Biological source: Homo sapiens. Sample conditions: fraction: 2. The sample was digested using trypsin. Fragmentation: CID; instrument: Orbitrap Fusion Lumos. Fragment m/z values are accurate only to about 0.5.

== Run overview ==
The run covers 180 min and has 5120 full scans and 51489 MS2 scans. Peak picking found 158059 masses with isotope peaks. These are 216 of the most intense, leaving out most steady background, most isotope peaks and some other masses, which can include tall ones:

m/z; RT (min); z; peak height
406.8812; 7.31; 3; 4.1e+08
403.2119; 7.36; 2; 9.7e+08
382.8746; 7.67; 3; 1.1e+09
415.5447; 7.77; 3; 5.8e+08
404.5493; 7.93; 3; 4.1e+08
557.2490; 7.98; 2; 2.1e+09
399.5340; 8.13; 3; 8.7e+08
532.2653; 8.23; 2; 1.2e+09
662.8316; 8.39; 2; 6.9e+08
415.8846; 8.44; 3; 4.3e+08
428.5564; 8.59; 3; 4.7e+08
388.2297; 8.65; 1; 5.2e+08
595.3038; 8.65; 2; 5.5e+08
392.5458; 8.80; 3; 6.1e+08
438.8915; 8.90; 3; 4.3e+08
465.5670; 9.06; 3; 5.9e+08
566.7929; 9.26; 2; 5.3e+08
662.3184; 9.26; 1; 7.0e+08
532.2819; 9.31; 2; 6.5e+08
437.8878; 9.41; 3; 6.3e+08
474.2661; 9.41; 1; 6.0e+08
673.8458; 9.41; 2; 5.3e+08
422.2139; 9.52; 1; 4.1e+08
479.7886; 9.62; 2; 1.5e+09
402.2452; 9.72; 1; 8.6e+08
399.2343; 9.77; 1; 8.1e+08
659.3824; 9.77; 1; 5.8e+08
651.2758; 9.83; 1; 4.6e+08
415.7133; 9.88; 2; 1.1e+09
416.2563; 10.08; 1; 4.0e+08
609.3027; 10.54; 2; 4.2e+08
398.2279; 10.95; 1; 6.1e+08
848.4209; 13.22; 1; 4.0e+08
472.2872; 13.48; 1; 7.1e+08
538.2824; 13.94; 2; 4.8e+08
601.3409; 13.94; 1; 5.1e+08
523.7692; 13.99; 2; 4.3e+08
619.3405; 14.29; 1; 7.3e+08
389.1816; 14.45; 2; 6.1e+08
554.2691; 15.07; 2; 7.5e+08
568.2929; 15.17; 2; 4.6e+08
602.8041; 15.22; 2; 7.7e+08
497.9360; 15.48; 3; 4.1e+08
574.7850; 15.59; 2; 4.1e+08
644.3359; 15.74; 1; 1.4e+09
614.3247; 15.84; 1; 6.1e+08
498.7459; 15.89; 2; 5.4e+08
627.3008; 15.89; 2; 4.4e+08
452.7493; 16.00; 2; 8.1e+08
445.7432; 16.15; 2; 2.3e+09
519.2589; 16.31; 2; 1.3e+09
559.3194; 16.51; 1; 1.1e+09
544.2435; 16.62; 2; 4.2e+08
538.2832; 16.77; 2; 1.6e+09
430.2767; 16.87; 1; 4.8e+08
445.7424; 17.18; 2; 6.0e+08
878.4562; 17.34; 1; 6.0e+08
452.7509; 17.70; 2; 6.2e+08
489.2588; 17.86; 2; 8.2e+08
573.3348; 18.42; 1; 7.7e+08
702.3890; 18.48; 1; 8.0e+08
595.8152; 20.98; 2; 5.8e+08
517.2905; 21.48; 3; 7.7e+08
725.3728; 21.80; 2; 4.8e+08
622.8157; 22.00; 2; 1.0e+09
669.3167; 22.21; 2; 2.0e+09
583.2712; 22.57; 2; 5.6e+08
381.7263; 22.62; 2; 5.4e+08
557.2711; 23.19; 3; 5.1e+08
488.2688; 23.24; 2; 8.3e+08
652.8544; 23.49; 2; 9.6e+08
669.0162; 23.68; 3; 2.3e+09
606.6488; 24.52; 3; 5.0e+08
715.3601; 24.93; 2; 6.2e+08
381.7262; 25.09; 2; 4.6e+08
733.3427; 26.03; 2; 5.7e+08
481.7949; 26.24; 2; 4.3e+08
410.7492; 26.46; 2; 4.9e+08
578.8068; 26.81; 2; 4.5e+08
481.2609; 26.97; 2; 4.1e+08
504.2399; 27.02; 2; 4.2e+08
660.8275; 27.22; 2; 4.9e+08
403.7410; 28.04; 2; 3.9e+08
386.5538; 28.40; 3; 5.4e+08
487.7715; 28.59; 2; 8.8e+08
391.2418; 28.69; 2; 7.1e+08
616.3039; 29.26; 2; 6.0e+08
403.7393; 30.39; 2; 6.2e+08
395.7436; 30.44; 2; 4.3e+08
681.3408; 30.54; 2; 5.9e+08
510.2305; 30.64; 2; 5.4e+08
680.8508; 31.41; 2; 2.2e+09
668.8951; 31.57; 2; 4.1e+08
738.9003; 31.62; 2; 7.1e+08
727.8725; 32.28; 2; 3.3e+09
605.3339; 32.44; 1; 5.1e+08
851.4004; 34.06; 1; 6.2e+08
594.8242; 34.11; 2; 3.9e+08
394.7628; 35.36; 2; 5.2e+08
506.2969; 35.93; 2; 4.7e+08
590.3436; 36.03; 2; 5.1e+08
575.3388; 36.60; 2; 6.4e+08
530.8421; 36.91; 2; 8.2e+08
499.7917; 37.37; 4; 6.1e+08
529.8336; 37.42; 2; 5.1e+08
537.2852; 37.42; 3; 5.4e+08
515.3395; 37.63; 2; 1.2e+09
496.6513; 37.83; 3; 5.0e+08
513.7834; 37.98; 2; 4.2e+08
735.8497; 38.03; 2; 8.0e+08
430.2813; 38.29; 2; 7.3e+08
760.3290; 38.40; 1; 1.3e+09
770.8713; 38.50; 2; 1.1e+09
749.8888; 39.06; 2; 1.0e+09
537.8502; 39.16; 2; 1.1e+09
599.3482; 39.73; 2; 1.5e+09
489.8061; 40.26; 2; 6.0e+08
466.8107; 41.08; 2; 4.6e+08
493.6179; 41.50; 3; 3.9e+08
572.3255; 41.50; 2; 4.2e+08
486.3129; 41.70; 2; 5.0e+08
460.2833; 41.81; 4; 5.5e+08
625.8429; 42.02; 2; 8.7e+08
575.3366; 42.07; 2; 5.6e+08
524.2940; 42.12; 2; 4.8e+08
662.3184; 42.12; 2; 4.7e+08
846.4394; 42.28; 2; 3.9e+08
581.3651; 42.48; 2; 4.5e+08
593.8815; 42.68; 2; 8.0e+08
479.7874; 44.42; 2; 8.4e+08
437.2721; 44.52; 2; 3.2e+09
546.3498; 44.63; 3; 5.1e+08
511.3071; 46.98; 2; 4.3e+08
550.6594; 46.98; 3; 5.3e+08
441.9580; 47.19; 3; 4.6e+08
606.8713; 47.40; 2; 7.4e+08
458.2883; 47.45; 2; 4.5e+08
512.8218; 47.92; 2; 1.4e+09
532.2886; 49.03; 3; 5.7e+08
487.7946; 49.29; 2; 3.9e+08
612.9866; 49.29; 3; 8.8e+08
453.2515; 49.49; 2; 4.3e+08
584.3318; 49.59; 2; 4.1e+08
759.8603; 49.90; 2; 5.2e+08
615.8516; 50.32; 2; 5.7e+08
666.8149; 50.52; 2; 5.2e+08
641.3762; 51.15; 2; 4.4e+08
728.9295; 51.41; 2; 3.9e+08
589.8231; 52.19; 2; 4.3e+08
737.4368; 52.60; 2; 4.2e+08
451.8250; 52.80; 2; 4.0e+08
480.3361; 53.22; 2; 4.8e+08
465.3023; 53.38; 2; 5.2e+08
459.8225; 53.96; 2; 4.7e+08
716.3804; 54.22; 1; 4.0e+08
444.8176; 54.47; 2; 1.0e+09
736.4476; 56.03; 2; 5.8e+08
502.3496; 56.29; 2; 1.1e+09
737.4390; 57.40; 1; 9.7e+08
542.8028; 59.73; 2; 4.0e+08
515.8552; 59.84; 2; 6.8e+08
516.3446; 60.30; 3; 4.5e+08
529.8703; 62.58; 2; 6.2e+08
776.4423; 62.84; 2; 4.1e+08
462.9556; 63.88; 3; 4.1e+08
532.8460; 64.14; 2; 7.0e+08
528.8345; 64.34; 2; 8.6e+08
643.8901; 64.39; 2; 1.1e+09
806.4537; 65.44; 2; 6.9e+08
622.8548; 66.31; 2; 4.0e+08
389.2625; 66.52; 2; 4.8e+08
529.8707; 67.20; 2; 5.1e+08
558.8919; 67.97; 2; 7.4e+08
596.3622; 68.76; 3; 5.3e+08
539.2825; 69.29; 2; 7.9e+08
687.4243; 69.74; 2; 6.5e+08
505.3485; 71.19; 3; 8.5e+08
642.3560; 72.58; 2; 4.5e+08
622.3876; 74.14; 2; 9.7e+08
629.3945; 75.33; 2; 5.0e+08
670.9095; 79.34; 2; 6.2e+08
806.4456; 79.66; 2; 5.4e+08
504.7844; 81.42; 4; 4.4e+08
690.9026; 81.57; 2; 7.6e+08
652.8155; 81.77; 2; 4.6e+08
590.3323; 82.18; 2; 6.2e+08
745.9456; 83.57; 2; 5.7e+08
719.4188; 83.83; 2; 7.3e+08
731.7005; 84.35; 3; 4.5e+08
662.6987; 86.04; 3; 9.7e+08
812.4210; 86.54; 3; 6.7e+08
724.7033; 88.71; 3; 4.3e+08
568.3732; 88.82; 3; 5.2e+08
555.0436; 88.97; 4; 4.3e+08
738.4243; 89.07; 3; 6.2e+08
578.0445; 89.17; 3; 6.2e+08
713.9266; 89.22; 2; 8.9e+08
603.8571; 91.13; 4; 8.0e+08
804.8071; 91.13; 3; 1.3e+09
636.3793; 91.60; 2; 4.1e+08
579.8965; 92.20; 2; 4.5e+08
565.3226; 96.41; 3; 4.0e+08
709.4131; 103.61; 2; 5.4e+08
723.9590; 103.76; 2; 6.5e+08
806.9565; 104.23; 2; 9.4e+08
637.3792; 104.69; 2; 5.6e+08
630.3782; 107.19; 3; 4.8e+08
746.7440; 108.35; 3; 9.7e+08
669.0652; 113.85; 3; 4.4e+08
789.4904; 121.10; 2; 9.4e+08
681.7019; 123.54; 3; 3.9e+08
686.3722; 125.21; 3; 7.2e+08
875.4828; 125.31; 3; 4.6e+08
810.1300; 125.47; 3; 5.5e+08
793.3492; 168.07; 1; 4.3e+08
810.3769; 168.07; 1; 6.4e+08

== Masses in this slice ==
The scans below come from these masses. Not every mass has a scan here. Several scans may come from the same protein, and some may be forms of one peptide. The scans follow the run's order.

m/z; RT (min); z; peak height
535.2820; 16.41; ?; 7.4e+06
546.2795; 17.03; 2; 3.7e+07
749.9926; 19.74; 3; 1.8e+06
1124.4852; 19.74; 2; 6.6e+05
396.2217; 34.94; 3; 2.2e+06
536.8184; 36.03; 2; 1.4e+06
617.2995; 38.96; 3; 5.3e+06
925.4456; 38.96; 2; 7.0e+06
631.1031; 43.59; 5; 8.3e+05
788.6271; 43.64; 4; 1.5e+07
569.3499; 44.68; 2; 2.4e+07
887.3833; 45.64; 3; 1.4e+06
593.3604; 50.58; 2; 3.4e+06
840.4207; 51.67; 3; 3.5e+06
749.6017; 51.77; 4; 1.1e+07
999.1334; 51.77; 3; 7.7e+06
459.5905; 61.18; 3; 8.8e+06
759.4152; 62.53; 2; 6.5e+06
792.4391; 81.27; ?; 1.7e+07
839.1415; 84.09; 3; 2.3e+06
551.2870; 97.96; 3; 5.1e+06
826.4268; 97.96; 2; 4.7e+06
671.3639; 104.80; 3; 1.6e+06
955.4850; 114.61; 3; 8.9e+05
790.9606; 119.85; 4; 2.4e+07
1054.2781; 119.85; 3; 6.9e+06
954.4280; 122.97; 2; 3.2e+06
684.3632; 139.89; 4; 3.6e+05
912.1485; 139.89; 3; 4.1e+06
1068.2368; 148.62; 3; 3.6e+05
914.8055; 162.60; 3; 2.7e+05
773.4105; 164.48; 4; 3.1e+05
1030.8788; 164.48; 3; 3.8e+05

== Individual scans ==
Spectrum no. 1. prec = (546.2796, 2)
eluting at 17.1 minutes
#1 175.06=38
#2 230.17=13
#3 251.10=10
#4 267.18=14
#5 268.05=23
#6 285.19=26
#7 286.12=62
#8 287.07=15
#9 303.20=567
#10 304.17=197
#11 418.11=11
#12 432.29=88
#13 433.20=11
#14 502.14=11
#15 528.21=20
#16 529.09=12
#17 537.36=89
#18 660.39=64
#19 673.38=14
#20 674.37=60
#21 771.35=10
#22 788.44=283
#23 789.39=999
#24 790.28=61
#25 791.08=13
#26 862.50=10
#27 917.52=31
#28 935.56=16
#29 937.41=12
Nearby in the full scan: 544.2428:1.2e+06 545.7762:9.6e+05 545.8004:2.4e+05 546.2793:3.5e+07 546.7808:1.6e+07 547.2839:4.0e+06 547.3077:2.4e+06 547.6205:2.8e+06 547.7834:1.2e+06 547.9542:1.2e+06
Matched peaks: 175.06 (y1 +R), 303.20 (y2 +Q), 660.39 (y5 +LED), 432.29 (b2 +[+229.1629]-SD), 674.37 (b4 +LE), 789.39 (b5 +D), 917.52 (b6 +Q), 285.19 (y2-H2O), 286.12 (y2-NH3), 528.21 (b3-NH3), 771.35 (b5-H2O), 537.36 (parent-H2O++), 433.20 (b2 isotope), 790.28 (b5 isotope)
Proposed peptides:
- [+229.1629]-SDLEDQR, probability 70%
From: Ras-related protein Rab-27A (RAB27A, P51159), if the peptide is right

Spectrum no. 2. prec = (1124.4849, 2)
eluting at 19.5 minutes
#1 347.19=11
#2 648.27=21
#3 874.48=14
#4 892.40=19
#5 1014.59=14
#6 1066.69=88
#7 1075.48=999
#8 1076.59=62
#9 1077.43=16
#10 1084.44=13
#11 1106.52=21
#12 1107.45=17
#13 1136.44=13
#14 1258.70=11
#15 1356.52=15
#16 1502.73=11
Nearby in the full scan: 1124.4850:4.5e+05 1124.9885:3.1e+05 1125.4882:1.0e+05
Matched peaks: 347.19 (y3 +ATR), 648.27 (y6 +EGD), 1136.44 (y10), 1356.52 (b7), 1014.59 (b5-H3PO4), 1258.70 (b7-H3PO4), 1502.73 (b9-H3PO4), 1075.48 (parent-H3PO4++)
Proposed peptides:
- [+229.1629]-NK[+229.1629]S[+79.9663]EDEDEDEGDATR, probability 85%
From: Iroquois-class homeodomain protein IRX-2 (IRX2, Q9BZI1)

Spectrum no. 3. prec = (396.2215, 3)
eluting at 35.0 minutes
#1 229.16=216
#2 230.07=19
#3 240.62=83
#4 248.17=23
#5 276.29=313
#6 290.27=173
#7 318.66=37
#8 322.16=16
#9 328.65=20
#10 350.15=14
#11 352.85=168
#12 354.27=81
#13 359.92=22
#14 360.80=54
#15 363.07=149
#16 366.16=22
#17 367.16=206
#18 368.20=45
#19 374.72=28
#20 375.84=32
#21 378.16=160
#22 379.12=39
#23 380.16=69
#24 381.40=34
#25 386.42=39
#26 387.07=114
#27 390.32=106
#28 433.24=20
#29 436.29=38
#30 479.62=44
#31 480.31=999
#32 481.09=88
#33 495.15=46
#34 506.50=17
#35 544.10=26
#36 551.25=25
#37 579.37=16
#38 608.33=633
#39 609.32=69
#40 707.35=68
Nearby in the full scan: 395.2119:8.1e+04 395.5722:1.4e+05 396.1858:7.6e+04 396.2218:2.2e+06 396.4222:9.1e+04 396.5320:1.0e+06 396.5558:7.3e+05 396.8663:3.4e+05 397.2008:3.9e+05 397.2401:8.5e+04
Matched peaks: 322.16 (y2 +FR), 436.29 (y3 +N), 551.25 (y4 +D), 276.29 (y4++), 608.33 (y5 +G), 707.35 (y6 +V), 354.27 (y6++), 367.16 (b1 +[+229.1629]-H), 480.31 (b2 +L), 240.62 (b2++), 579.37 (b3 +V), 290.27 (b3++), 318.66 (b4++ +G), 433.24 (b6++ +DN), 390.32 (parent-H2O+++), 368.20 (b1 isotope), 609.32 (y5 isotope)
Proposed peptides:
- [+229.1629]-HLVGDNFR, probability 99%
From: Protein disulfide-isomerase A5 (PDIA5, Q14554)

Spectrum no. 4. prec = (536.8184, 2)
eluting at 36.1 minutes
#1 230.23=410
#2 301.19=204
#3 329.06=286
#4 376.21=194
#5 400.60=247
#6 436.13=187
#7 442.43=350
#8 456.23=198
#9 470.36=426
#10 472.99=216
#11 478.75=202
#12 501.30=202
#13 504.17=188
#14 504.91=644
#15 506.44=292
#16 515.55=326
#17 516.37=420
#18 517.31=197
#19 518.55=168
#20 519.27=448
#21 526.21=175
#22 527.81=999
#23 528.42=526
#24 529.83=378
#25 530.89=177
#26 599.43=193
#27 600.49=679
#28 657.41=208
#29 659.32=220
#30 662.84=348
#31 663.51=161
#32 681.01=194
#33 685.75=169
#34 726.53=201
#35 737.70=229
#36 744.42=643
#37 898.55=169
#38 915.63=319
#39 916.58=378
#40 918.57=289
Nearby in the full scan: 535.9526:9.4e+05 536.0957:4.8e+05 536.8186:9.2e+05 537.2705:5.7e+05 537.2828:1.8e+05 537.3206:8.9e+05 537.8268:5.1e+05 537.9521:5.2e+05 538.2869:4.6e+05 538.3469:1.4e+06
Matched peaks: 376.21 (y3 +NSR), 657.41 (y6 +LAP), 744.42 (y7 +S), 600.49 (b4), 898.55 (b7 +PNS), 456.23 (y4-NH3), 526.21 (y5-H2O), 301.19 (a1), 501.30 (a3), 329.06 (b1 or y6++), 527.81 (parent-H2O++)
Proposed peptides:
- [+229.1629]-VSLAPNSR, probability 95%
From: Semaphorin-7A (SEMA7A, O75326)

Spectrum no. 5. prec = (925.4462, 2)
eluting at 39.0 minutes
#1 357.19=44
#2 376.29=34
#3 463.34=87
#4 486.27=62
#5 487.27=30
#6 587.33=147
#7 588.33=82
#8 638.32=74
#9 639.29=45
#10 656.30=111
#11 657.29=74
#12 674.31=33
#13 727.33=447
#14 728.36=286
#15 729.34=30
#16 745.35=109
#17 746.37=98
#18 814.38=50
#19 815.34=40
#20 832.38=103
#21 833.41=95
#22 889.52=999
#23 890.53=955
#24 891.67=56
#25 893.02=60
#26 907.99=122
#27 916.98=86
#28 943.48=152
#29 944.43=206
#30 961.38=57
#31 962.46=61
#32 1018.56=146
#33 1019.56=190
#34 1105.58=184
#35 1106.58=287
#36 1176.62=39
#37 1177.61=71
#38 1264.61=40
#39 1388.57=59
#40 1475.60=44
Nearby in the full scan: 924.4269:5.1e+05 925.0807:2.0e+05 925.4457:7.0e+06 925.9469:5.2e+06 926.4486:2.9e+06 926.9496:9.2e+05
Matched peaks: 376.29 (y1 +K[+229.1629]), 463.34 (y2 +S), 889.52 (y6), 1018.56 (y7 +E), 1105.58 (y8 +S), 1176.62 (y9 +A), 357.19 (b4), 486.27 (b5 +E), 587.33 (b6 +T), 674.31 (b7 +S), 745.35 (b8 +A), 832.38 (b9 +S), 961.38 (b10 +E), 1475.60 (y12-H2O), 656.30 (b7-H2O), 727.33 (b8-H2O), 814.38 (b9-H2O), 943.48 (b10-H2O), 944.43 (b10-NH3)
Proposed peptides:
- [+42.0106]-ATAAETSASEPEAESK[+229.1629], probability 99%
From: Spliceosome associated factor 3, U4/U6 recycling protein (SART3, Q15020)

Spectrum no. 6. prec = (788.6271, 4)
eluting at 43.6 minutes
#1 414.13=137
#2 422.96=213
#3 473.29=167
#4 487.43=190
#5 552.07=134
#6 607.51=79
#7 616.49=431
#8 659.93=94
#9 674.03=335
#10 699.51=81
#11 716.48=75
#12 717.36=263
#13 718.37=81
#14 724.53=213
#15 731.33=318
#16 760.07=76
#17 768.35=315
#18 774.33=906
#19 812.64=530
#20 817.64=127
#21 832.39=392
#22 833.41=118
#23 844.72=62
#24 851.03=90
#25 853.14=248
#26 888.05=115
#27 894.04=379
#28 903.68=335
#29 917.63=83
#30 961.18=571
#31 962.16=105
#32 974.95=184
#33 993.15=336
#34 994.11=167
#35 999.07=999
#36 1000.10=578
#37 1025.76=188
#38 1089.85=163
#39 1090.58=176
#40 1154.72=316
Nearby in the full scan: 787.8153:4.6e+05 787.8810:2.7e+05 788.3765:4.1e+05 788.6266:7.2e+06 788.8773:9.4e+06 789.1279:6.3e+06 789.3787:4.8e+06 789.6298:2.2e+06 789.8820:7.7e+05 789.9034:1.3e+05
Matched peaks: 716.48 (y4), 422.96 (y5++ +Q), 487.43 (y6++ +E), 552.07 (y7++ +E), 616.49 (y8++ +E), 674.03 (y9++ +D), 760.07 (y11++ +GD), 853.14 (y12++ +W), 917.63 (y13++ +E), 774.33 (y15+++ +EK[+229.1629]), 812.64 (y16+++ +D), 851.03 (y17+++ +D), 894.04 (y18+++ +E), 473.29 (b3 +[+229.1629]-GAD), 717.36 (b5 +ED), 832.39 (b6 +D), 659.93 (b8++ +EK[+229.1629]), 724.53 (b9++ +E), 817.64 (b10++ +W), 903.68 (b12++ +GD), 961.18 (b13++ +D), 1025.76 (b14++ +E), 1089.85 (b15++ +E), 1154.72 (b16++ +E), 607.51 (y8-H2O++), 699.51 (y4-NH3 or b5-H2O), 731.33 (y10++ or y14+++), 718.37 (b5 isotope), 833.41 (b6 isotope)
Proposed peptides:
- [+229.1629]-GADEDDEK[+229.1629]EWGDDEEEQPSK[+229.1629]R, probability 99%
From: Spliceosome associated factor 3, U4/U6 recycling protein (SART3, Q15020)

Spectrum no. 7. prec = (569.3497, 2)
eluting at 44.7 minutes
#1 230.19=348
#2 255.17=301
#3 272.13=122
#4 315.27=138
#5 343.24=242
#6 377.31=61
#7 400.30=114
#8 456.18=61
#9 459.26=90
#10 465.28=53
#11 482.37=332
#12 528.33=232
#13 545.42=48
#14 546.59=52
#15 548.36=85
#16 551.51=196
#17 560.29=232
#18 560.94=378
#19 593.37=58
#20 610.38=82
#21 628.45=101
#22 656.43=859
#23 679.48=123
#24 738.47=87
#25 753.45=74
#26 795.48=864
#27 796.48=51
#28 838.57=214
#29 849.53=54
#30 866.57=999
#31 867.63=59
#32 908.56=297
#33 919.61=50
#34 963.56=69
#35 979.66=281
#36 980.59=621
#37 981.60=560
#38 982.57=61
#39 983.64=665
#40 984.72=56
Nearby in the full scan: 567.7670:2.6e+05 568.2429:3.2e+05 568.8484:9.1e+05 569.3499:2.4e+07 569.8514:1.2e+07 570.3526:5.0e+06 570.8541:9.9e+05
Matched peaks: 272.13 (y2 +PR), 482.37 (y4 +PL), 610.38 (y5 +Q), 738.47 (y6 +Q), 795.48 (y7 +G), 343.24 (b1 +[+229.1629]-L), 400.30 (b2 +G), 528.33 (b3 +Q), 656.43 (b4 +Q), 753.45 (b5 +P), 866.57 (b6 +L), 963.56 (b7 +P), 255.17 (y2-NH3), 465.28 (y4-NH3), 593.37 (y5-NH3), 849.53 (b6-NH3), 315.27 (a1), 628.45 (a4), 838.57 (a6), 560.29 (parent-H2O++), 796.48 (y7 isotope), 867.63 (b6 isotope)
Proposed peptides:
- [+229.1629]-LGQQPLPR, probability 99%
From: Tumor suppressor ARF (CDKN2A, Q8N726)

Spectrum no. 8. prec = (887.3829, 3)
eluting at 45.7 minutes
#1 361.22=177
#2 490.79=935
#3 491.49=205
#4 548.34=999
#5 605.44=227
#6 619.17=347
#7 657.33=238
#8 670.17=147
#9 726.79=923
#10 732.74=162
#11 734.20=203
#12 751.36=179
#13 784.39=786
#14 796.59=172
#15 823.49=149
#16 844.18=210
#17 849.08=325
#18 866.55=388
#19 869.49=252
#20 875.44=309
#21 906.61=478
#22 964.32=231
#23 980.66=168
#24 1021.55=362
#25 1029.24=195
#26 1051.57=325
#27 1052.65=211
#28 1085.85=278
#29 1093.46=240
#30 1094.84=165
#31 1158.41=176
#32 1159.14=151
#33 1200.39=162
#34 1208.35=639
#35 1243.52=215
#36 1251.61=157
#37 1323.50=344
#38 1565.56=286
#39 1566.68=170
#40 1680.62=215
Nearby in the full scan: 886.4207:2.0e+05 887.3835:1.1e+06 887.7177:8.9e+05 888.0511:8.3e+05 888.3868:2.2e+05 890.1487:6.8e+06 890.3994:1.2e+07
Matched peaks: 361.22 (y3 +GER), 619.17 (y5 +EE), 734.20 (y6 +D), 964.32 (y8 +DD), 1093.46 (y9 +E), 1208.35 (y10 +D), 1323.50 (y11 +D), 726.79 (y12++ +E), 1565.56 (y13 +L), 1680.62 (y14 +D), 1158.41 (y17++ +K[+229.1629]YD), 980.66 (b4), 490.79 (b4++), 548.34 (b5++ +D), 784.39 (b9++), 906.61 (b11++ +ED), 1021.55 (b13++ +DD), 1085.85 (b14++ +E), 1243.52 (b17++ +EGE), 849.08 (b10++ or y7), 1566.68 (y13 isotope)
Proposed peptides:
- [+229.1629]-DK[+229.1629]YDDLEDDEDDDEEGER, probability 99%
From: Iroquois-class homeodomain protein IRX-2 (IRX2, Q9BZI1)

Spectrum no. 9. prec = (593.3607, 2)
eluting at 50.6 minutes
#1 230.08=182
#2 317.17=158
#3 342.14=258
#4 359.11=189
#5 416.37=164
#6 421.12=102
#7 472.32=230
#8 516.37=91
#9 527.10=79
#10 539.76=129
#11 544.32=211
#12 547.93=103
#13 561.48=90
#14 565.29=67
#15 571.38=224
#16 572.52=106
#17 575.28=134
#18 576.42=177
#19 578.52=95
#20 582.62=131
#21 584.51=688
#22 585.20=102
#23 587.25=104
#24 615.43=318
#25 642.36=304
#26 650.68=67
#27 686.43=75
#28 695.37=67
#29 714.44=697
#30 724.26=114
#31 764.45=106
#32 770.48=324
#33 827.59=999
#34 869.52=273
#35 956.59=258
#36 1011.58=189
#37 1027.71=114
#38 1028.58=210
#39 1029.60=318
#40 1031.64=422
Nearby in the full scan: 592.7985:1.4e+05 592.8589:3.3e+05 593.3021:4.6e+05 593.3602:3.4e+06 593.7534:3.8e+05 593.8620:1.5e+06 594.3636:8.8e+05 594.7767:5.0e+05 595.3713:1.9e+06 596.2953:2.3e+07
Matched peaks: 359.11 (y3 +PSR), 472.32 (y4 +I), 571.38 (y5 +V), 642.36 (y6 +A), 770.48 (y7 +Q), 869.52 (y8 +V), 317.17 (b1 +[+229.1629]-S), 416.37 (b2 +V), 544.32 (b3 +Q), 615.43 (b4 +A), 714.44 (b5 +V), 827.59 (b6 +I), 1011.58 (b8 +PS), 342.14 (y3-NH3), 516.37 (a3), 686.43 (a5), 584.51 (parent-H2O++), 572.52 (y5 isotope)
Proposed peptides:
- [+229.1629]-SVQAVIPSR, probability 99%
From: Tissue factor (F3, P13726)

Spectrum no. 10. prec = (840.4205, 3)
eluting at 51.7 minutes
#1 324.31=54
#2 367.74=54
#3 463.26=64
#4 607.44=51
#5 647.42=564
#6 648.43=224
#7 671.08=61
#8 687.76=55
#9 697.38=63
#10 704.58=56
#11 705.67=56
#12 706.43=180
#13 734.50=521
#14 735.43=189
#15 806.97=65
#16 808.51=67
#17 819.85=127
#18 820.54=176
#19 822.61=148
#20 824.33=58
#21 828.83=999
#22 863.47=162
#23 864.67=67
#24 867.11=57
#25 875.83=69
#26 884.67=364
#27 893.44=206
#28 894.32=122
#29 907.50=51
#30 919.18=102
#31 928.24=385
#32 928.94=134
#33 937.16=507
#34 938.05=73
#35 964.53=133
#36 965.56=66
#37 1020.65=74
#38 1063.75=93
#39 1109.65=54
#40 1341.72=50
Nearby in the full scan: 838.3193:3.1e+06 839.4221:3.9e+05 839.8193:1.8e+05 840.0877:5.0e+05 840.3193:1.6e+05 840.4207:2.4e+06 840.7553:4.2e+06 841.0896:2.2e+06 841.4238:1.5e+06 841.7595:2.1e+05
Matched peaks: 463.26 (y2 +SK[+229.1629]), 647.42 (y4 +PS), 324.31 (y4++), 734.50 (y5 +S), 367.74 (y5++), 863.47 (y6 +E), 964.53 (y7 +T), 806.97 (y14++), 607.44 (b3 +[+229.1629]-TYL), 706.43 (b4 +V), 820.54 (b5 +N), 1109.65 (b8 +SSD), 671.08 (b11++ +SGS), 828.83 (b14++ +SQT), 893.44 (b15++ +E), 937.16 (b16++ +S), 819.85 (b14-H2O++), 884.67 (b15-H2O++), 928.24 (b16-H2O++), 1063.75 (b19-H2O++), 648.43 (y4 isotope), 735.43 (y5 isotope), 864.67 (y6 isotope), 965.56 (y7 isotope)
Proposed peptides:
- [+229.1629]-TYLVNSSDSGSSQTESPSSK[+229.1629], probability 99%
From: KATNB1-like protein 1 (KATNBL1, Q9H079)

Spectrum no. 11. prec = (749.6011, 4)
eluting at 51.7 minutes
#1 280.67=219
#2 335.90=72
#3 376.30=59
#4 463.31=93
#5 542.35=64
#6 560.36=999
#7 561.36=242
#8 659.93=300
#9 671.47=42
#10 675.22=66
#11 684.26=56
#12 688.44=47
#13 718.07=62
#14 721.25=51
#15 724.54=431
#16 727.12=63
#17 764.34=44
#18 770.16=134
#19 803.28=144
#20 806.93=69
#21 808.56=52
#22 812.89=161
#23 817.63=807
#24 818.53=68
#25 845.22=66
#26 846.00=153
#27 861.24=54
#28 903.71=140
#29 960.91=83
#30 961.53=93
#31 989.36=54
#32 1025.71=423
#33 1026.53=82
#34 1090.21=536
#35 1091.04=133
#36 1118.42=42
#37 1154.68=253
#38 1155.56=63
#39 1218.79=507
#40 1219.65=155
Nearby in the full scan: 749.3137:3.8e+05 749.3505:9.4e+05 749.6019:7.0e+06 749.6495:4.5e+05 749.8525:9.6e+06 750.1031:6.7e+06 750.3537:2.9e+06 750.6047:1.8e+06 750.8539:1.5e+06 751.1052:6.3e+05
Against scan 6, this peptide measures about 156.10 Da lighter. Recurring here: that scan's b8++, b9++, b12++, b13++, b14++, b15++ and b16++. Shifted by that mass: that scan's y4 to 560.36 (y3 here).
Matched peaks: 376.30 (y1 +K[+229.1629]), 463.31 (y2 +S), 560.36 (y3 +P), 280.67 (y3++), 688.44 (y4 +Q), 659.93 (b8++), 724.54 (b9++ +E), 846.00 (b11++ +WG), 903.71 (b12++ +D), 960.91 (b13++ +D), 1025.71 (b14++ +E), 1090.21 (b15++ +E), 1154.68 (b16++ +E), 1218.79 (b17++ +Q), 542.35 (y3-H2O), 671.47 (y4-NH3), 808.56 (b10-H2O++), 817.63 (b10++ or y5), 561.36 (y3 isotope)
Proposed peptides:
- [+229.1629]-GADEDDEK[+229.1629]EWGDDEEEQPSK[+229.1629], probability 99%
From: Spliceosome associated factor 3, U4/U6 recycling protein (SART3, Q15020)

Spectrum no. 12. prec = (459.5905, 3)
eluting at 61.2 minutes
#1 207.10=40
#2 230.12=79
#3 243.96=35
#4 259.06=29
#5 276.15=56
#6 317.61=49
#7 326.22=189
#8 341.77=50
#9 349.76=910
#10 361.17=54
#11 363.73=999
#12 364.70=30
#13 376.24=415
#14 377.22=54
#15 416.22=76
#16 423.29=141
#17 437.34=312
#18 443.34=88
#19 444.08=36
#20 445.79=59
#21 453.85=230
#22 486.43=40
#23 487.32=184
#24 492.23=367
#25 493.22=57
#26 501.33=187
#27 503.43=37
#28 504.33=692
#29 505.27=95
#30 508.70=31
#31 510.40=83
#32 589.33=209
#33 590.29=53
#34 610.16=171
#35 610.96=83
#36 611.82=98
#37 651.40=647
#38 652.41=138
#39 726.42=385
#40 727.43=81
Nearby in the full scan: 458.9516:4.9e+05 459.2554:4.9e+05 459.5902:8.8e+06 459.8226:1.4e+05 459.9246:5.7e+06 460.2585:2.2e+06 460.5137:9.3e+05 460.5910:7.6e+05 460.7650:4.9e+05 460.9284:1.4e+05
Matched peaks: 376.24 (y1 +K[+229.1629]), 504.33 (y2 +Q), 651.40 (y3 +F), 326.22 (y3++), 443.34 (y5++ +PH), 508.70 (y6++ +M), 361.17 (b1 +[+229.1629]-M), 492.23 (b2 +M), 589.33 (b3 +P), 726.42 (b4 +H), 363.73 (b4++), 437.34 (b5++ +F), 501.33 (b6++ +Q), 487.32 (y2-NH3), 453.85 (parent-H2O+++), 377.22 (y1 isotope), 493.22 (b2 isotope), 505.27 (y2 isotope), 590.29 (b3 isotope), 652.41 (y3 isotope), 727.43 (b4 isotope)
Proposed peptides:
- [+229.1629]-MMPHFQK[+229.1629], probability 99%
From: Protein disulfide-isomerase A5 (PDIA5, Q14554)

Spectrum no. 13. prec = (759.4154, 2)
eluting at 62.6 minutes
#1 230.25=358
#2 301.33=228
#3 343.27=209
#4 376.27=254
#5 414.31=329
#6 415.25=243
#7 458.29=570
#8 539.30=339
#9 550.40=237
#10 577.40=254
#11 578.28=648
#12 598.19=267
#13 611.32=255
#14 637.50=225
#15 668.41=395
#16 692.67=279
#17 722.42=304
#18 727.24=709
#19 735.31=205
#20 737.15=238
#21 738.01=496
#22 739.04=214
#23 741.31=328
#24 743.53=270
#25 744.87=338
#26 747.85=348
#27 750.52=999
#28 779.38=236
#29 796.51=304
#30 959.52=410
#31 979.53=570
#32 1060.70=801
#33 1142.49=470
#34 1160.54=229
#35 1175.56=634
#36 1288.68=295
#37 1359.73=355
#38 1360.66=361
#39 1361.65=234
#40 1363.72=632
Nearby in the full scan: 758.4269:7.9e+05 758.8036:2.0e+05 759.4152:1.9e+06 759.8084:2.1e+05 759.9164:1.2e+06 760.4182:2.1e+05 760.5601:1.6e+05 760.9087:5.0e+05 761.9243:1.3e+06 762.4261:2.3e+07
Matched peaks: 376.27 (y1 +K[+229.1629]), 539.30 (y2 +Y), 668.41 (y3 +E), 796.51 (y4 +Q), 959.52 (y5 +Y), 1060.70 (y6 +T), 1175.56 (y7 +D), 343.27 (b1 +[+229.1629]-L), 458.29 (b2 +D), 722.42 (b4 +TY), 979.53 (b6 +QE), 1142.49 (b7 +Y), 779.38 (y4-NH3), 750.52 (parent-H2O++)
Proposed peptides:
- [+229.1629]-LDTYQEYK[+229.1629], probability 99%
From: tRNA-specific adenosine deaminase 1 (ADAT1, Q9BUB4)

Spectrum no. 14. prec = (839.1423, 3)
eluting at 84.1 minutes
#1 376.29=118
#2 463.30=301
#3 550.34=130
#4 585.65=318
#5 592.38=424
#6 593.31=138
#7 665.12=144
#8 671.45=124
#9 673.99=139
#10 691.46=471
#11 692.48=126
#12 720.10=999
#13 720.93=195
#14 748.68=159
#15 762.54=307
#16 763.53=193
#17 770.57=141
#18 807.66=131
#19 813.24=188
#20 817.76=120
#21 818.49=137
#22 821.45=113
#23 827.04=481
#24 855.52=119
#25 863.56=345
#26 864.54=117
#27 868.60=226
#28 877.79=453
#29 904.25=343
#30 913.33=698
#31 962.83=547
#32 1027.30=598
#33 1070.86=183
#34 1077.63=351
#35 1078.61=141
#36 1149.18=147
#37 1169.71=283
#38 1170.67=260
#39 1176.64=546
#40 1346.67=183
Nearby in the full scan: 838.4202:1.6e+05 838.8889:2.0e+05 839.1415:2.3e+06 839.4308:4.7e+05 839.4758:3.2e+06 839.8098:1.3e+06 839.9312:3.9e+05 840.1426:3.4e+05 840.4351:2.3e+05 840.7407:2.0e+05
Matched peaks: 376.29 (y1 +K[+229.1629]), 463.30 (y2 +S), 592.38 (y3 +E), 691.46 (y4 +V), 762.54 (y5 +A), 863.56 (y6 +T), 1077.63 (y8 +TL), 1346.67 (y11 +PGD), 673.99 (y11++), 1169.71 (b9), 585.65 (b9++), 720.10 (b12++ +PGD), 770.57 (b13++ +T), 827.04 (b14++ +L), 877.79 (b15++ +T), 913.33 (b16++ +A), 962.83 (b17++ +V), 1027.30 (b18++ +E), 1070.86 (b19++ +S), 665.12 (y11-H2O++), 868.60 (b15-H2O++), 904.25 (b16-H2O++), 593.31 (y3 isotope), 692.48 (y4 isotope), 763.53 (y5 isotope), 864.54 (y6 isotope), 1078.61 (y8 isotope), 1170.67 (b9 isotope)
Proposed peptides:
- [+229.1629]-RAGLLTEQAPGDTLTAVESK[+229.1629], probability 90%
From: Vacuolar protein sorting-associated protein 33B (VPS33B, Q9H267)

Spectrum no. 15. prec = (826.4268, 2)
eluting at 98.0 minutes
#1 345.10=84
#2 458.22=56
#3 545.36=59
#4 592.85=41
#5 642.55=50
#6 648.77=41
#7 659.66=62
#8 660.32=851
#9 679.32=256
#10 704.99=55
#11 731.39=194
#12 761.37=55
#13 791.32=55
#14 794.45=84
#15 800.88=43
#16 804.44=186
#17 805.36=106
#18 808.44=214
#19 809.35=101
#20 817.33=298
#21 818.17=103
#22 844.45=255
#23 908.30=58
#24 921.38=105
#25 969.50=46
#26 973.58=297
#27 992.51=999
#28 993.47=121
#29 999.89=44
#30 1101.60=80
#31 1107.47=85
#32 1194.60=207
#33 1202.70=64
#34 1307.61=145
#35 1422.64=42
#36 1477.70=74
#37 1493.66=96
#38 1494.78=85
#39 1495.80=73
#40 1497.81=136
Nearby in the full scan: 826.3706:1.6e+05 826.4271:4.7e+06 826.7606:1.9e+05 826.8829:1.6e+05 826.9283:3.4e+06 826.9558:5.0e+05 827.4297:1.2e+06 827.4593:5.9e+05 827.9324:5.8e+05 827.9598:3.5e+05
Matched peaks: 679.32 (y5), 808.44 (y6 +E), 921.38 (y7 +I), 992.51 (y8 +A), 1107.47 (y9 +D), 1194.60 (y10 +S), 1307.61 (y11 +L), 345.10 (b1 +[+229.1629]-D), 458.22 (b2 +L), 545.36 (b3 +S), 660.32 (b4 +D), 731.39 (b5 +A), 844.45 (b6 +I), 973.58 (b7 +E), 1101.60 (b8 +Q), 1202.70 (b9 +T), 1477.70 (b11 +FQ), 791.32 (y6-NH3), 817.33 (parent-H2O++), 809.35 (y6 isotope), 993.47 (y8 isotope)
Proposed peptides:
- [+229.1629]-DLSDAIEQTFQR, probability 99%
From: Cell division cycle-associated protein 2 (CDCA2, Q69YH5)

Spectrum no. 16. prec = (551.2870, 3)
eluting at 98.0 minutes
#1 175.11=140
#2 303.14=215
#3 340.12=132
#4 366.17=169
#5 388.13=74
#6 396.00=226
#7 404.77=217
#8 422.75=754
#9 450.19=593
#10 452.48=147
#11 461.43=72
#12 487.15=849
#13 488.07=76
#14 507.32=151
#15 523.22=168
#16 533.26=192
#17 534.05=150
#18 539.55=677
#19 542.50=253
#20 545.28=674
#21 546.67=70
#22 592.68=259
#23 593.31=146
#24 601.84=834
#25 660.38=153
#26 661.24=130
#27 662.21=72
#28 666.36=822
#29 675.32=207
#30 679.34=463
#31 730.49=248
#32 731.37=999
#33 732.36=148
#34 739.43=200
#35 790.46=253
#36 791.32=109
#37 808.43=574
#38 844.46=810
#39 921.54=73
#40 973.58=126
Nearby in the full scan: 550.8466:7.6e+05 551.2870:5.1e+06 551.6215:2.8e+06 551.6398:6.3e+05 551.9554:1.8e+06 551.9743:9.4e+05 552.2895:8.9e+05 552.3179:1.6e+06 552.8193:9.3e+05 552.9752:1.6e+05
The same neutral mass as scan 15, at another charge and at about the same time. Recurring here: scan 15's b4, b5, b6, b7, y5, y6 and y7.
Matched peaks: 175.11 (y1 +R), 303.14 (y2 +Q), 450.19 (y3 +F), 679.34 (y5 +QT), 340.12 (y5++), 808.43 (y6 +E), 404.77 (y6++), 921.54 (y7 +I), 461.43 (y7++), 660.38 (b4), 731.37 (b5 +A), 366.17 (b5++), 844.46 (b6 +I), 422.75 (b6++), 973.58 (b7 +E), 487.15 (b7++), 601.84 (b9++ +QT), 675.32 (b10++ +F), 739.43 (b11++ +Q), 533.26 (y4-H2O), 542.50 (b8-H2O++), 666.36 (b10-H2O++), 730.49 (b11-H2O++), 732.36 (b5 isotope)
Proposed peptides:
- [+229.1629]-DLSDAIEQTFQR, probability 99%
From: Cell division cycle-associated protein 2 (CDCA2, Q69YH5)

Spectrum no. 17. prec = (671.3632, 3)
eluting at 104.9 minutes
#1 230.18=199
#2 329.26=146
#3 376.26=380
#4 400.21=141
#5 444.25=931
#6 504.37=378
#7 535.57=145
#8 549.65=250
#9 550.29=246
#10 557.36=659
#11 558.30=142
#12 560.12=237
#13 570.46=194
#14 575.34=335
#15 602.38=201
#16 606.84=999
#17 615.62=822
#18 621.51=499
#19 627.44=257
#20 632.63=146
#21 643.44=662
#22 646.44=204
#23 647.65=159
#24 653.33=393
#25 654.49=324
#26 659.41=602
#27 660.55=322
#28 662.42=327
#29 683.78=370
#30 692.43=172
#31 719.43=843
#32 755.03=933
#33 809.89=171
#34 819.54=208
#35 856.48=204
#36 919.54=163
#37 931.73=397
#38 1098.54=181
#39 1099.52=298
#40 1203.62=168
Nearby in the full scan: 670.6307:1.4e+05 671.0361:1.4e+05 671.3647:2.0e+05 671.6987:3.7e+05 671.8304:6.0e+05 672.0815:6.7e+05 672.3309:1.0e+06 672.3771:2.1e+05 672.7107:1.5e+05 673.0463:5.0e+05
Matched peaks: 376.26 (y1 +K[+229.1629]), 504.37 (y2 +Q), 575.34 (y3 +A), 646.44 (y4 +A), 1203.62 (b9), 602.38 (b9++), 683.78 (b10++ +Y), 719.43 (b11++ +A), 755.03 (b12++ +A), 557.36 (y3-H2O), 809.89 (b13-H2O++), 856.48 (b6 or y13++), 558.30 (y3-H2O isotope)
Proposed peptides:
- [+229.1629]-ADLDIVTMDYAAQK[+229.1629], probability 90%
From: tRNA pseudouridine(38/39) synthase (PUS3, Q9BZE2)

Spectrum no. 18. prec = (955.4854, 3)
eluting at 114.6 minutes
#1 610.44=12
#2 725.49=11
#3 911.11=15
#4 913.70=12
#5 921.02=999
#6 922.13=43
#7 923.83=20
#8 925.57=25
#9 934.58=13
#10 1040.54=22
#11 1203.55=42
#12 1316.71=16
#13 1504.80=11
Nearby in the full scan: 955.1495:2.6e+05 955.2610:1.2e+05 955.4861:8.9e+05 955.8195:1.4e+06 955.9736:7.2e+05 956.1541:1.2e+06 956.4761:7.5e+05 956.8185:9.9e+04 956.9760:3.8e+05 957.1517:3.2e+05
Matched peaks: nothing assigned
Proposed peptides: not identified

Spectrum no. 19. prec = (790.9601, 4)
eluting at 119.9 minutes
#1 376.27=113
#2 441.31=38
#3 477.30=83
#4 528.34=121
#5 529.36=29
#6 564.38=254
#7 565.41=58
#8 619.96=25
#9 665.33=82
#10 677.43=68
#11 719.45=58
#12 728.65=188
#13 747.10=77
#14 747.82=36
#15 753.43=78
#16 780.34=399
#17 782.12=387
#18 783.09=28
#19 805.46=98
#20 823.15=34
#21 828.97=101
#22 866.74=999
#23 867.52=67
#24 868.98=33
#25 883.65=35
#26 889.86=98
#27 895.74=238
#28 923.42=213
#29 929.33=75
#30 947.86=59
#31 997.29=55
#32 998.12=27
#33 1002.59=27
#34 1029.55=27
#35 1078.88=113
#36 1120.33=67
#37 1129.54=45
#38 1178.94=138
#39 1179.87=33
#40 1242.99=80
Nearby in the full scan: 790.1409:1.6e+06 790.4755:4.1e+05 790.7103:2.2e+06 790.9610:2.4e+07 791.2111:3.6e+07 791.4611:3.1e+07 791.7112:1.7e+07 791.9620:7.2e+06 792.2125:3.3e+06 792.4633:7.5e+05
Matched peaks: 376.27 (y1 +K[+229.1629]), 477.30 (y2 +T), 564.38 (y3 +S), 677.43 (y4 +I), 805.46 (y5 +Q), 728.65 (b8++), 883.65 (b11++ +PVN), 997.29 (b13++ +QV), 1078.88 (b14++ +Y), 1178.94 (b16++ +TV), 1242.99 (b17++ +Q), 565.41 (y3 isotope)
Proposed peptides:
- [+229.1629]-TILEWEPK[+229.1629]PVNQVYTVQISTK[+229.1629], probability 99%
From: Tissue factor (F3, P13726)

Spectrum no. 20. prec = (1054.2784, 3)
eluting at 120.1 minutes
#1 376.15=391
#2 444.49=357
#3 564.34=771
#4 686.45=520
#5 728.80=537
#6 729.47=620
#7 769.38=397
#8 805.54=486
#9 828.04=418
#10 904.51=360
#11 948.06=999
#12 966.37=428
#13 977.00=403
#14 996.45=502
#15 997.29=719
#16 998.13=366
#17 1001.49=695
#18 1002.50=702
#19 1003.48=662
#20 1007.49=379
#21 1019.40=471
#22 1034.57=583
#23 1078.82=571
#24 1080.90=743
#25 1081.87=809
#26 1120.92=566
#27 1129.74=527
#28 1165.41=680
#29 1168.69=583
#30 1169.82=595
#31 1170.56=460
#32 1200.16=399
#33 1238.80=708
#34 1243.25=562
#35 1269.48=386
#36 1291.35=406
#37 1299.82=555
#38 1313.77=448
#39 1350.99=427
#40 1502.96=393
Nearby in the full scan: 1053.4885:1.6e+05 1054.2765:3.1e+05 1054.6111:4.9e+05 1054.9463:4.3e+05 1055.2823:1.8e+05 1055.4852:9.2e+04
The same neutral mass as scan 19, in a different charge state and at about the same time. Shared peaks include that scan's b13++, b14++, y1, y3 and y5.
Matched peaks: 376.15 (y1 +K[+229.1629]), 564.34 (y3 +ST), 805.54 (y5 +QI), 904.51 (y6 +V), 1168.69 (y8 +YT), 1080.90 (y15++), 686.45 (b4), 1001.49 (b6 +WE), 997.29 (b13++), 1078.82 (b14++ +Y)
Proposed peptides:
- [+229.1629]-TILEWEPK[+229.1629]PVNQVYTVQISTK[+229.1629], probability 99%
From: Tissue factor (F3, P13726)

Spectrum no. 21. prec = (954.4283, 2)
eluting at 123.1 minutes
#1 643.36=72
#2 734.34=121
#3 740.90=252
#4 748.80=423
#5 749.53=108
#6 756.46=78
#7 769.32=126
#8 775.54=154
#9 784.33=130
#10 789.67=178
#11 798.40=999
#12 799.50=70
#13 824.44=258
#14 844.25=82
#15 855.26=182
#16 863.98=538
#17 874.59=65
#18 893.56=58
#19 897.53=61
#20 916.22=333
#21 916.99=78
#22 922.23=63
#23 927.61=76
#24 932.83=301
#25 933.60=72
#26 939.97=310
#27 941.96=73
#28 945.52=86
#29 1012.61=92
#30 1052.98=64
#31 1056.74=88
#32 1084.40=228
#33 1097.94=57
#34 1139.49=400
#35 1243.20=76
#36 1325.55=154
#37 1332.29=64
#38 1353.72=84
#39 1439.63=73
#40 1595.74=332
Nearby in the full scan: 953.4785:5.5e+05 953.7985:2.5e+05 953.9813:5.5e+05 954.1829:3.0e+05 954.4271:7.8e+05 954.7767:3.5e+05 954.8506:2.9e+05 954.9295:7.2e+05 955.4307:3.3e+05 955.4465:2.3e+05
Matched peaks: 769.32 (y6), 1084.40 (y9 +EGE), 824.44 (b5), 1139.49 (b8 +EGE), 1325.55 (b9 +W), 1439.63 (b10 +N), 1595.74 (b12 +GV), 945.52 (parent-H2O++)
Proposed peptides:
- [+229.1629]-SFC[+57.0215]SIEGEWNGVMY, probability 90%
From: Oxysterol-binding protein-related protein 9 (OSBPL9, Q96SU4)

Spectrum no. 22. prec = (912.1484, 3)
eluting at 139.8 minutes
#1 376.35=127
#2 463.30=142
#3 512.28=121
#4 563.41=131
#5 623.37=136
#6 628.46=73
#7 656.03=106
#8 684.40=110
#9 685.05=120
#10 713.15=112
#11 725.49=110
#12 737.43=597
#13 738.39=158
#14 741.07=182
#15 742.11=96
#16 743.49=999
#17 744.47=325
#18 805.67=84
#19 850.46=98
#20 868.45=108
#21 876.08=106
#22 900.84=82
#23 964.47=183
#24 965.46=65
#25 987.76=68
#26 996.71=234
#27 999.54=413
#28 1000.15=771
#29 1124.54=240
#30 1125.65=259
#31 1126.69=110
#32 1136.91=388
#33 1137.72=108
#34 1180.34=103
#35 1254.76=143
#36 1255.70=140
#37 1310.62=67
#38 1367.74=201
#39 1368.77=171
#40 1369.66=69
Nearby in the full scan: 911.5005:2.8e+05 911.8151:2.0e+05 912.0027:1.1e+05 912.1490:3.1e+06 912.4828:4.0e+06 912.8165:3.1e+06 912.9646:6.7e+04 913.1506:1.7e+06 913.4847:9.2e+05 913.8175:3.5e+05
Matched peaks: 376.35 (y1 +K[+229.1629]), 463.30 (y2 +S), 623.37 (y3 +C[+57.0215]), 737.43 (y4 +N), 850.46 (y5 +I), 964.47 (y6 +N), 1124.54 (y7 +C[+57.0215]), 1310.62 (y9 +GE), 656.03 (y9++), 741.07 (y11++ +LG), 805.67 (y12++ +E), 996.71 (y15++ +PWV), 743.49 (b5), 1125.65 (b8 +PWV), 1254.76 (b9 +E), 713.15 (b11++ +LG), 999.54 (b16++), 1136.91 (b18++ +NC[+57.0215]), 1180.34 (b19++ +S), 987.76 (y15-H2O++), 725.49 (b5-H2O), 684.40 (y10++ or b10++), 1367.74 (b10 or y10), 738.39 (y4 isotope), 744.47 (b5 isotope), 965.46 (y6 isotope), 1126.69 (b8 isotope), 1255.70 (b9 isotope)
Proposed peptides:
- [+229.1629]-SILTVPWVELGGEC[+57.0215]NINC[+57.0215]SK[+229.1629], probability 99%
From: Oxysterol-binding protein-related protein 9 (OSBPL9, Q96SU4)

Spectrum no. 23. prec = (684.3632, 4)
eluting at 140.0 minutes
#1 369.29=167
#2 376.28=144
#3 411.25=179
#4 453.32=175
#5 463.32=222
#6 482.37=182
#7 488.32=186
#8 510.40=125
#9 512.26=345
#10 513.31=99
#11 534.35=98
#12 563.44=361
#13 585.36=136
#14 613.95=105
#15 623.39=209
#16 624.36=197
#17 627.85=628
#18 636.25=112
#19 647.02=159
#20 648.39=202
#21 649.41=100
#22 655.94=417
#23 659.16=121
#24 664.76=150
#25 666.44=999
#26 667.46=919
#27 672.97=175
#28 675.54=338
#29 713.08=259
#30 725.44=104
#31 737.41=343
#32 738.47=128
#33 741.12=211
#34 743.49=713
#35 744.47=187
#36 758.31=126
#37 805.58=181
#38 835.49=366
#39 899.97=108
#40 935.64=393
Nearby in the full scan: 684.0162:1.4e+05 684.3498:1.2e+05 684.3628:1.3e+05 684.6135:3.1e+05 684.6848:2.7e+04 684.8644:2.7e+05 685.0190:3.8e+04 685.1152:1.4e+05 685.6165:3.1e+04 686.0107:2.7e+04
Same neutral mass as scan 22, in a different charge state and at about the same time. Recurring here: scan 22's b11++, y1, y2, y3, y4, y9++, y11++ and y12++.
Matched peaks: 376.28 (y1 +K[+229.1629]), 463.32 (y2 +S), 623.39 (y3 +C[+57.0215]), 737.41 (y4 +N), 369.29 (y4++), 655.94 (y9++), 741.12 (y11++ +LG), 805.58 (y12++ +E), 743.49 (b5), 713.08 (b11++), 725.44 (b5-H2O), 675.54 (b10-H2O++ or y10-H2O++), 738.47 (y4 isotope), 744.47 (b5 isotope)
Proposed peptides:
- [+229.1629]-SILTVPWVELGGEC[+57.0215]NINC[+57.0215]SK[+229.1629], probability 90%
From: Oxysterol-binding protein-related protein 9 (OSBPL9, Q96SU4)

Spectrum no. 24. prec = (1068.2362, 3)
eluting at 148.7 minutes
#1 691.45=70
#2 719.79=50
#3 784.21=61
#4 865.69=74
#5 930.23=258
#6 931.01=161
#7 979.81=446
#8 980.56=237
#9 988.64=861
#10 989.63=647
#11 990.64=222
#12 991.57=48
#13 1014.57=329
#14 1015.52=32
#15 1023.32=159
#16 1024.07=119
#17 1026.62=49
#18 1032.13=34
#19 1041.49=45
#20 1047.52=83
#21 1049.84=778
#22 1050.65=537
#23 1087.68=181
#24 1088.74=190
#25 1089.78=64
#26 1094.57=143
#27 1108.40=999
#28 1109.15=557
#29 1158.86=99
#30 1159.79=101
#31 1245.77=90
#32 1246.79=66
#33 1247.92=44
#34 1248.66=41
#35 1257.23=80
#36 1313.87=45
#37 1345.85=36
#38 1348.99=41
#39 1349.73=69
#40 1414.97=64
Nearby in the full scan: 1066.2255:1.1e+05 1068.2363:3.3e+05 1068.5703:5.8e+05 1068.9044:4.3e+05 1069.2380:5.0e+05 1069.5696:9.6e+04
Matched peaks: 691.45 (y4), 988.64 (y7 +PTV), 1087.68 (y8 +V), 1158.86 (y9 +A), 1245.77 (y10 +S), 1032.13 (y17++), 784.21 (b12++), 865.69 (b13++ +Y), 930.23 (b14++ +E), 979.81 (b15++ +V), 1108.40 (b18++ +SAV), 1348.99 (b23++), 1023.32 (b16++ or y17-H2O++), 989.63 (y7 isotope), 1246.79 (y10 isotope)
Proposed peptides:
- [+229.1629]-VDIDDHTDLAIEYEVSAVPTVLAMK[+229.1629], probability 99%
From: Thioredoxin, mitochondrial (TXN2, Q99757)

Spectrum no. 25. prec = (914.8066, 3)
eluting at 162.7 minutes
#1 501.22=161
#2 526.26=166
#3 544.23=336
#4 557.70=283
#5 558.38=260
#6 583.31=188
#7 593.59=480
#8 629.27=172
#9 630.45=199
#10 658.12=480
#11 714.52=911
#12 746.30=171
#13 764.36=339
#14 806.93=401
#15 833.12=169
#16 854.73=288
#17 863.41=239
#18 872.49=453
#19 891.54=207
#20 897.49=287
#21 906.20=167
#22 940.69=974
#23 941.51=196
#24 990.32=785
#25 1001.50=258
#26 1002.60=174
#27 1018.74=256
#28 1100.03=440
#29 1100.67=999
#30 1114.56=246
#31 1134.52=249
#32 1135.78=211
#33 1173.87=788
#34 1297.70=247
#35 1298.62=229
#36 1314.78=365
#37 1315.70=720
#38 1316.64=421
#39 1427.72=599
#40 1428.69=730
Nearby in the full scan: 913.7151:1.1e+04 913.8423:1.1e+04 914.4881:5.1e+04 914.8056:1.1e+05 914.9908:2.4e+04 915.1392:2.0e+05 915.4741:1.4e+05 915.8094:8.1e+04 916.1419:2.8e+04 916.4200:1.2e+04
Matched peaks: 544.23 (y4), 764.36 (y6 +GY), 863.41 (y7 +V), 1315.70 (y11), 1428.69 (y12 +I), 1001.50 (b7), 501.22 (b7++), 1114.56 (b8 +L), 1314.78 (b10 +AE), 1427.72 (b11 +I), 714.52 (b11++), 940.69 (b15++), 990.32 (b16++ +V), 1018.74 (b17++ +G), 1100.03 (b18++ +Y), 1173.87 (b19++ +F), 526.26 (y4-H2O), 746.30 (y6-H2O), 1297.70 (b10-NH3), 1002.60 (b7 isotope), 1298.62 (b10-NH3 isotope), 1316.64 (y11 isotope)
Proposed peptides:
- [+229.1629]-EALAQC[+57.0215]VLAEIPQQVVGYFNTY, probability 90%
From: Copine-3 (CPNE3, O75131)

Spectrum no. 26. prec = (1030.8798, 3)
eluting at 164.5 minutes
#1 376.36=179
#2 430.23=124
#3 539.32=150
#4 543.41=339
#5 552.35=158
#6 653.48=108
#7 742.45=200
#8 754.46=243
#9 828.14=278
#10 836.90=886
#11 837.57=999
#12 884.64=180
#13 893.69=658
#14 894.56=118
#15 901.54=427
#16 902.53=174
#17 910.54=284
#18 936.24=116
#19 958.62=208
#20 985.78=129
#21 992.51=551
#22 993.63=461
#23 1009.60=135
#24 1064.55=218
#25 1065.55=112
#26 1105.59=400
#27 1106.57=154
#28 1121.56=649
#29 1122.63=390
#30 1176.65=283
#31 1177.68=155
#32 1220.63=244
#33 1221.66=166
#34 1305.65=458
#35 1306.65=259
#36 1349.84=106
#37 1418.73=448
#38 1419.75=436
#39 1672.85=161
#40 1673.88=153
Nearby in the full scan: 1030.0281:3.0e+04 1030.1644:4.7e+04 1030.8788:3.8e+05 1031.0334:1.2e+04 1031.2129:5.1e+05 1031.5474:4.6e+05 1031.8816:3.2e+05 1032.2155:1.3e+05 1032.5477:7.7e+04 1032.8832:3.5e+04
Matched peaks: 376.36 (y1 +K[+229.1629]), 539.32 (y2 +Y), 754.46 (y4 +NT), 901.54 (y5 +F), 1064.55 (y6 +Y), 1121.56 (y7 +G), 1220.63 (y8 +V), 1672.85 (y12), 836.90 (y12++), 893.69 (y13++ +I), 430.23 (b2 +[+229.1629]-EA), 543.41 (b3 +L), 742.45 (b5 +AQ), 992.51 (b7 +C[+47.9847]V), 1105.59 (b8 +L), 1176.65 (b9 +A), 1305.65 (b10 +E), 653.48 (b10++), 1418.73 (b11 +I), 936.24 (b15++), 985.78 (b16++ +V), 828.14 (y12-H2O++), 884.64 (y13-H2O++ or y5-NH3), 902.53 (y5 isotope), 1065.55 (y6 isotope), 1106.57 (b8 isotope), 1122.63 (y7 isotope), 1177.68 (b9 isotope), 1221.66 (y8 isotope), 1306.65 (b10 isotope), 1419.75 (b11 isotope), 1673.88 (y12 isotope)
Proposed peptides:
- [+229.1629]-EALAQC[+47.9847]VLAEIPQQVVGYFNTYK[+229.1629], probability 85%
From: Copine-3 (CPNE3, O75131)

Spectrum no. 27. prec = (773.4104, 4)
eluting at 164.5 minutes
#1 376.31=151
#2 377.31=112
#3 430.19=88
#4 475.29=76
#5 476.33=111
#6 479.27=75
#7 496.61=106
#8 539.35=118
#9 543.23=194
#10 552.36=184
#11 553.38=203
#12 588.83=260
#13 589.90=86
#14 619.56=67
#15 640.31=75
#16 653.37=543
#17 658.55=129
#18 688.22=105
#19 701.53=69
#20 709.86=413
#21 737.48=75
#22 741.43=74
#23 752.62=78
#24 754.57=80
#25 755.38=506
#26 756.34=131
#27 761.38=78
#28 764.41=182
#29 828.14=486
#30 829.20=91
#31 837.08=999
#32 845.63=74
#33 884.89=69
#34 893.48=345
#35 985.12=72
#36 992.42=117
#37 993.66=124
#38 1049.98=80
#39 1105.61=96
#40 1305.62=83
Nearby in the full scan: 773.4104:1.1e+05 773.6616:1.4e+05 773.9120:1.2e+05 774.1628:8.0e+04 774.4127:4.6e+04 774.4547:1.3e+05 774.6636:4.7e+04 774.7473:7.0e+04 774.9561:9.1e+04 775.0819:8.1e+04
The same neutral mass as scan 26, at another charge and at about the same time. The peaks in common include scan 26's b7, b8, b10, b10++, y1, y2, y4 and y12++.
Matched peaks: 376.31 (y1 +K[+229.1629]), 539.35 (y2 +Y), 640.31 (y3 +T), 754.57 (y4 +N), 837.08 (y12++), 993.66 (y15++ +AEI), 1049.98 (y16++ +L), 430.19 (b2 +[+229.1629]-EA), 543.23 (b3 +L), 992.42 (b7), 1105.61 (b8 +L), 553.38 (b8++), 588.83 (b9++ +A), 1305.62 (b10 +E), 653.37 (b10++), 709.86 (b11++ +I), 737.48 (y4-NH3), 828.14 (y12-H2O++), 893.48 (b6 or y13++)
Proposed peptides:
- [+229.1629]-EALAQC[+47.9847]VLAEIPQQVVGYFNTYK[+229.1629], probability 85%
From: Copine-3 (CPNE3, O75131)

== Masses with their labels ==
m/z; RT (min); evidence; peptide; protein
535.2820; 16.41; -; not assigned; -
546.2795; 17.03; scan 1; [+229.1629]-SDLEDQR (uncertain); RAB27A, if the peptide is right
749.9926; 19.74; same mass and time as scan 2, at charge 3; [+229.1629]-NK[+229.1629]S[+79.9663]EDEDEDEGDATR; IRX2
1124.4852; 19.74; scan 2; [+229.1629]-NK[+229.1629]S[+79.9663]EDEDEDEGDATR; IRX2
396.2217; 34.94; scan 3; [+229.1629]-HLVGDNFR; PDIA5
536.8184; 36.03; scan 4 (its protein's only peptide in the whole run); [+229.1629]-VSLAPNSR; SEMA7A (rests on one peptide)
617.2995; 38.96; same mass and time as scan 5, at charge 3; [+42.0106]-ATAAETSASEPEAESK[+229.1629]; SART3
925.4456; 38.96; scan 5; [+42.0106]-ATAAETSASEPEAESK[+229.1629]; SART3
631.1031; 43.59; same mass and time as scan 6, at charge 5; [+229.1629]-GADEDDEK[+229.1629]EWGDDEEEQPSK[+229.1629]R; SART3
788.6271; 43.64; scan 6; [+229.1629]-GADEDDEK[+229.1629]EWGDDEEEQPSK[+229.1629]R; SART3
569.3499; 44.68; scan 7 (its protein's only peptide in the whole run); [+229.1629]-LGQQPLPR; CDKN2A (rests on one peptide)
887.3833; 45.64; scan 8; [+229.1629]-DK[+229.1629]YDDLEDDEDDDEEGER; IRX2
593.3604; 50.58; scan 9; [+229.1629]-SVQAVIPSR; F3
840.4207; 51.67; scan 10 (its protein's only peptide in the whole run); [+229.1629]-TYLVNSSDSGSSQTESPSSK[+229.1629]; KATNBL1 (rests on one peptide)
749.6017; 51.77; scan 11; [+229.1629]-GADEDDEK[+229.1629]EWGDDEEEQPSK[+229.1629]; SART3
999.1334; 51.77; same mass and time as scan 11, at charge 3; [+229.1629]-GADEDDEK[+229.1629]EWGDDEEEQPSK[+229.1629]; SART3
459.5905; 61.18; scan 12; [+229.1629]-MMPHFQK[+229.1629]; PDIA5
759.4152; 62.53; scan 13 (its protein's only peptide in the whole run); [+229.1629]-LDTYQEYK[+229.1629]; ADAT1 (rests on one peptide)
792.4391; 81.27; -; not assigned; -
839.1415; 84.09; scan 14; [+229.1629]-RAGLLTEQAPGDTLTAVESK[+229.1629]; VPS33B
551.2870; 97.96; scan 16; [+229.1629]-DLSDAIEQTFQR; CDCA2
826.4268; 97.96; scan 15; [+229.1629]-DLSDAIEQTFQR; CDCA2
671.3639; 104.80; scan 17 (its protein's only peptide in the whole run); [+229.1629]-ADLDIVTMDYAAQK[+229.1629]; PUS3 (rests on one peptide)
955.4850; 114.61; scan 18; not assigned; -
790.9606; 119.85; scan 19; [+229.1629]-TILEWEPK[+229.1629]PVNQVYTVQISTK[+229.1629]; F3
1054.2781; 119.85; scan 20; [+229.1629]-TILEWEPK[+229.1629]PVNQVYTVQISTK[+229.1629]; F3
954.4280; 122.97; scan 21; [+229.1629]-SFC[+57.0215]SIEGEWNGVMY; OSBPL9
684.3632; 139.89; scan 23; [+229.1629]-SILTVPWVELGGEC[+57.0215]NINC[+57.0215]SK[+229.1629]; OSBPL9
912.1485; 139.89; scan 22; [+229.1629]-SILTVPWVELGGEC[+57.0215]NINC[+57.0215]SK[+229.1629]; OSBPL9
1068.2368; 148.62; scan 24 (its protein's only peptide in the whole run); [+229.1629]-VDIDDHTDLAIEYEVSAVPTVLAMK[+229.1629]; TXN2 (rests on one peptide)
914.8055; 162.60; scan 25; [+229.1629]-EALAQC[+57.0215]VLAEIPQQVVGYFNTY; CPNE3
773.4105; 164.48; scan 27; [+229.1629]-EALAQC[+47.9847]VLAEIPQQVVGYFNTYK[+229.1629]; CPNE3
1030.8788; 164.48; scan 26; [+229.1629]-EALAQC[+47.9847]VLAEIPQQVVGYFNTYK[+229.1629]; CPNE3

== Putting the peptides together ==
- Scans 2 and 8: 2 peptides of Iroquois-class homeodomain protein IRX-2 (IRX2, Q9BZI1). These scans cover residues 184-198 and 258-275 of its 471 residues.
- Scans 3 and 12: 2 peptides of Protein disulfide-isomerase A5 (PDIA5, Q14554). These scans cover residues 188-194 and 401-408 of its 519 residues.
- Scans 5, 6 and 11: 3 peptides of Spliceosome associated factor 3, U4/U6 recycling protein (SART3, Q15020). These scans cover residues 2-17 and 624-644 of its 963 residues.
- Scans 9, 19 and 20: 2 peptides of Tissue factor (F3, P13726). These scans cover residues 53-73 and 220-228 of its 295 residues.
- Scans 21, 22 and 23: 2 peptides of Oxysterol-binding protein-related protein 9 (OSBPL9, Q96SU4). These scans cover residues 564-583 and 617-630 of its 736 residues.
- Scans 25, 26 and 27: 2 peptides of Copine-3 (CPNE3, O75131). These scans cover residues 501-523 of its 537 residues.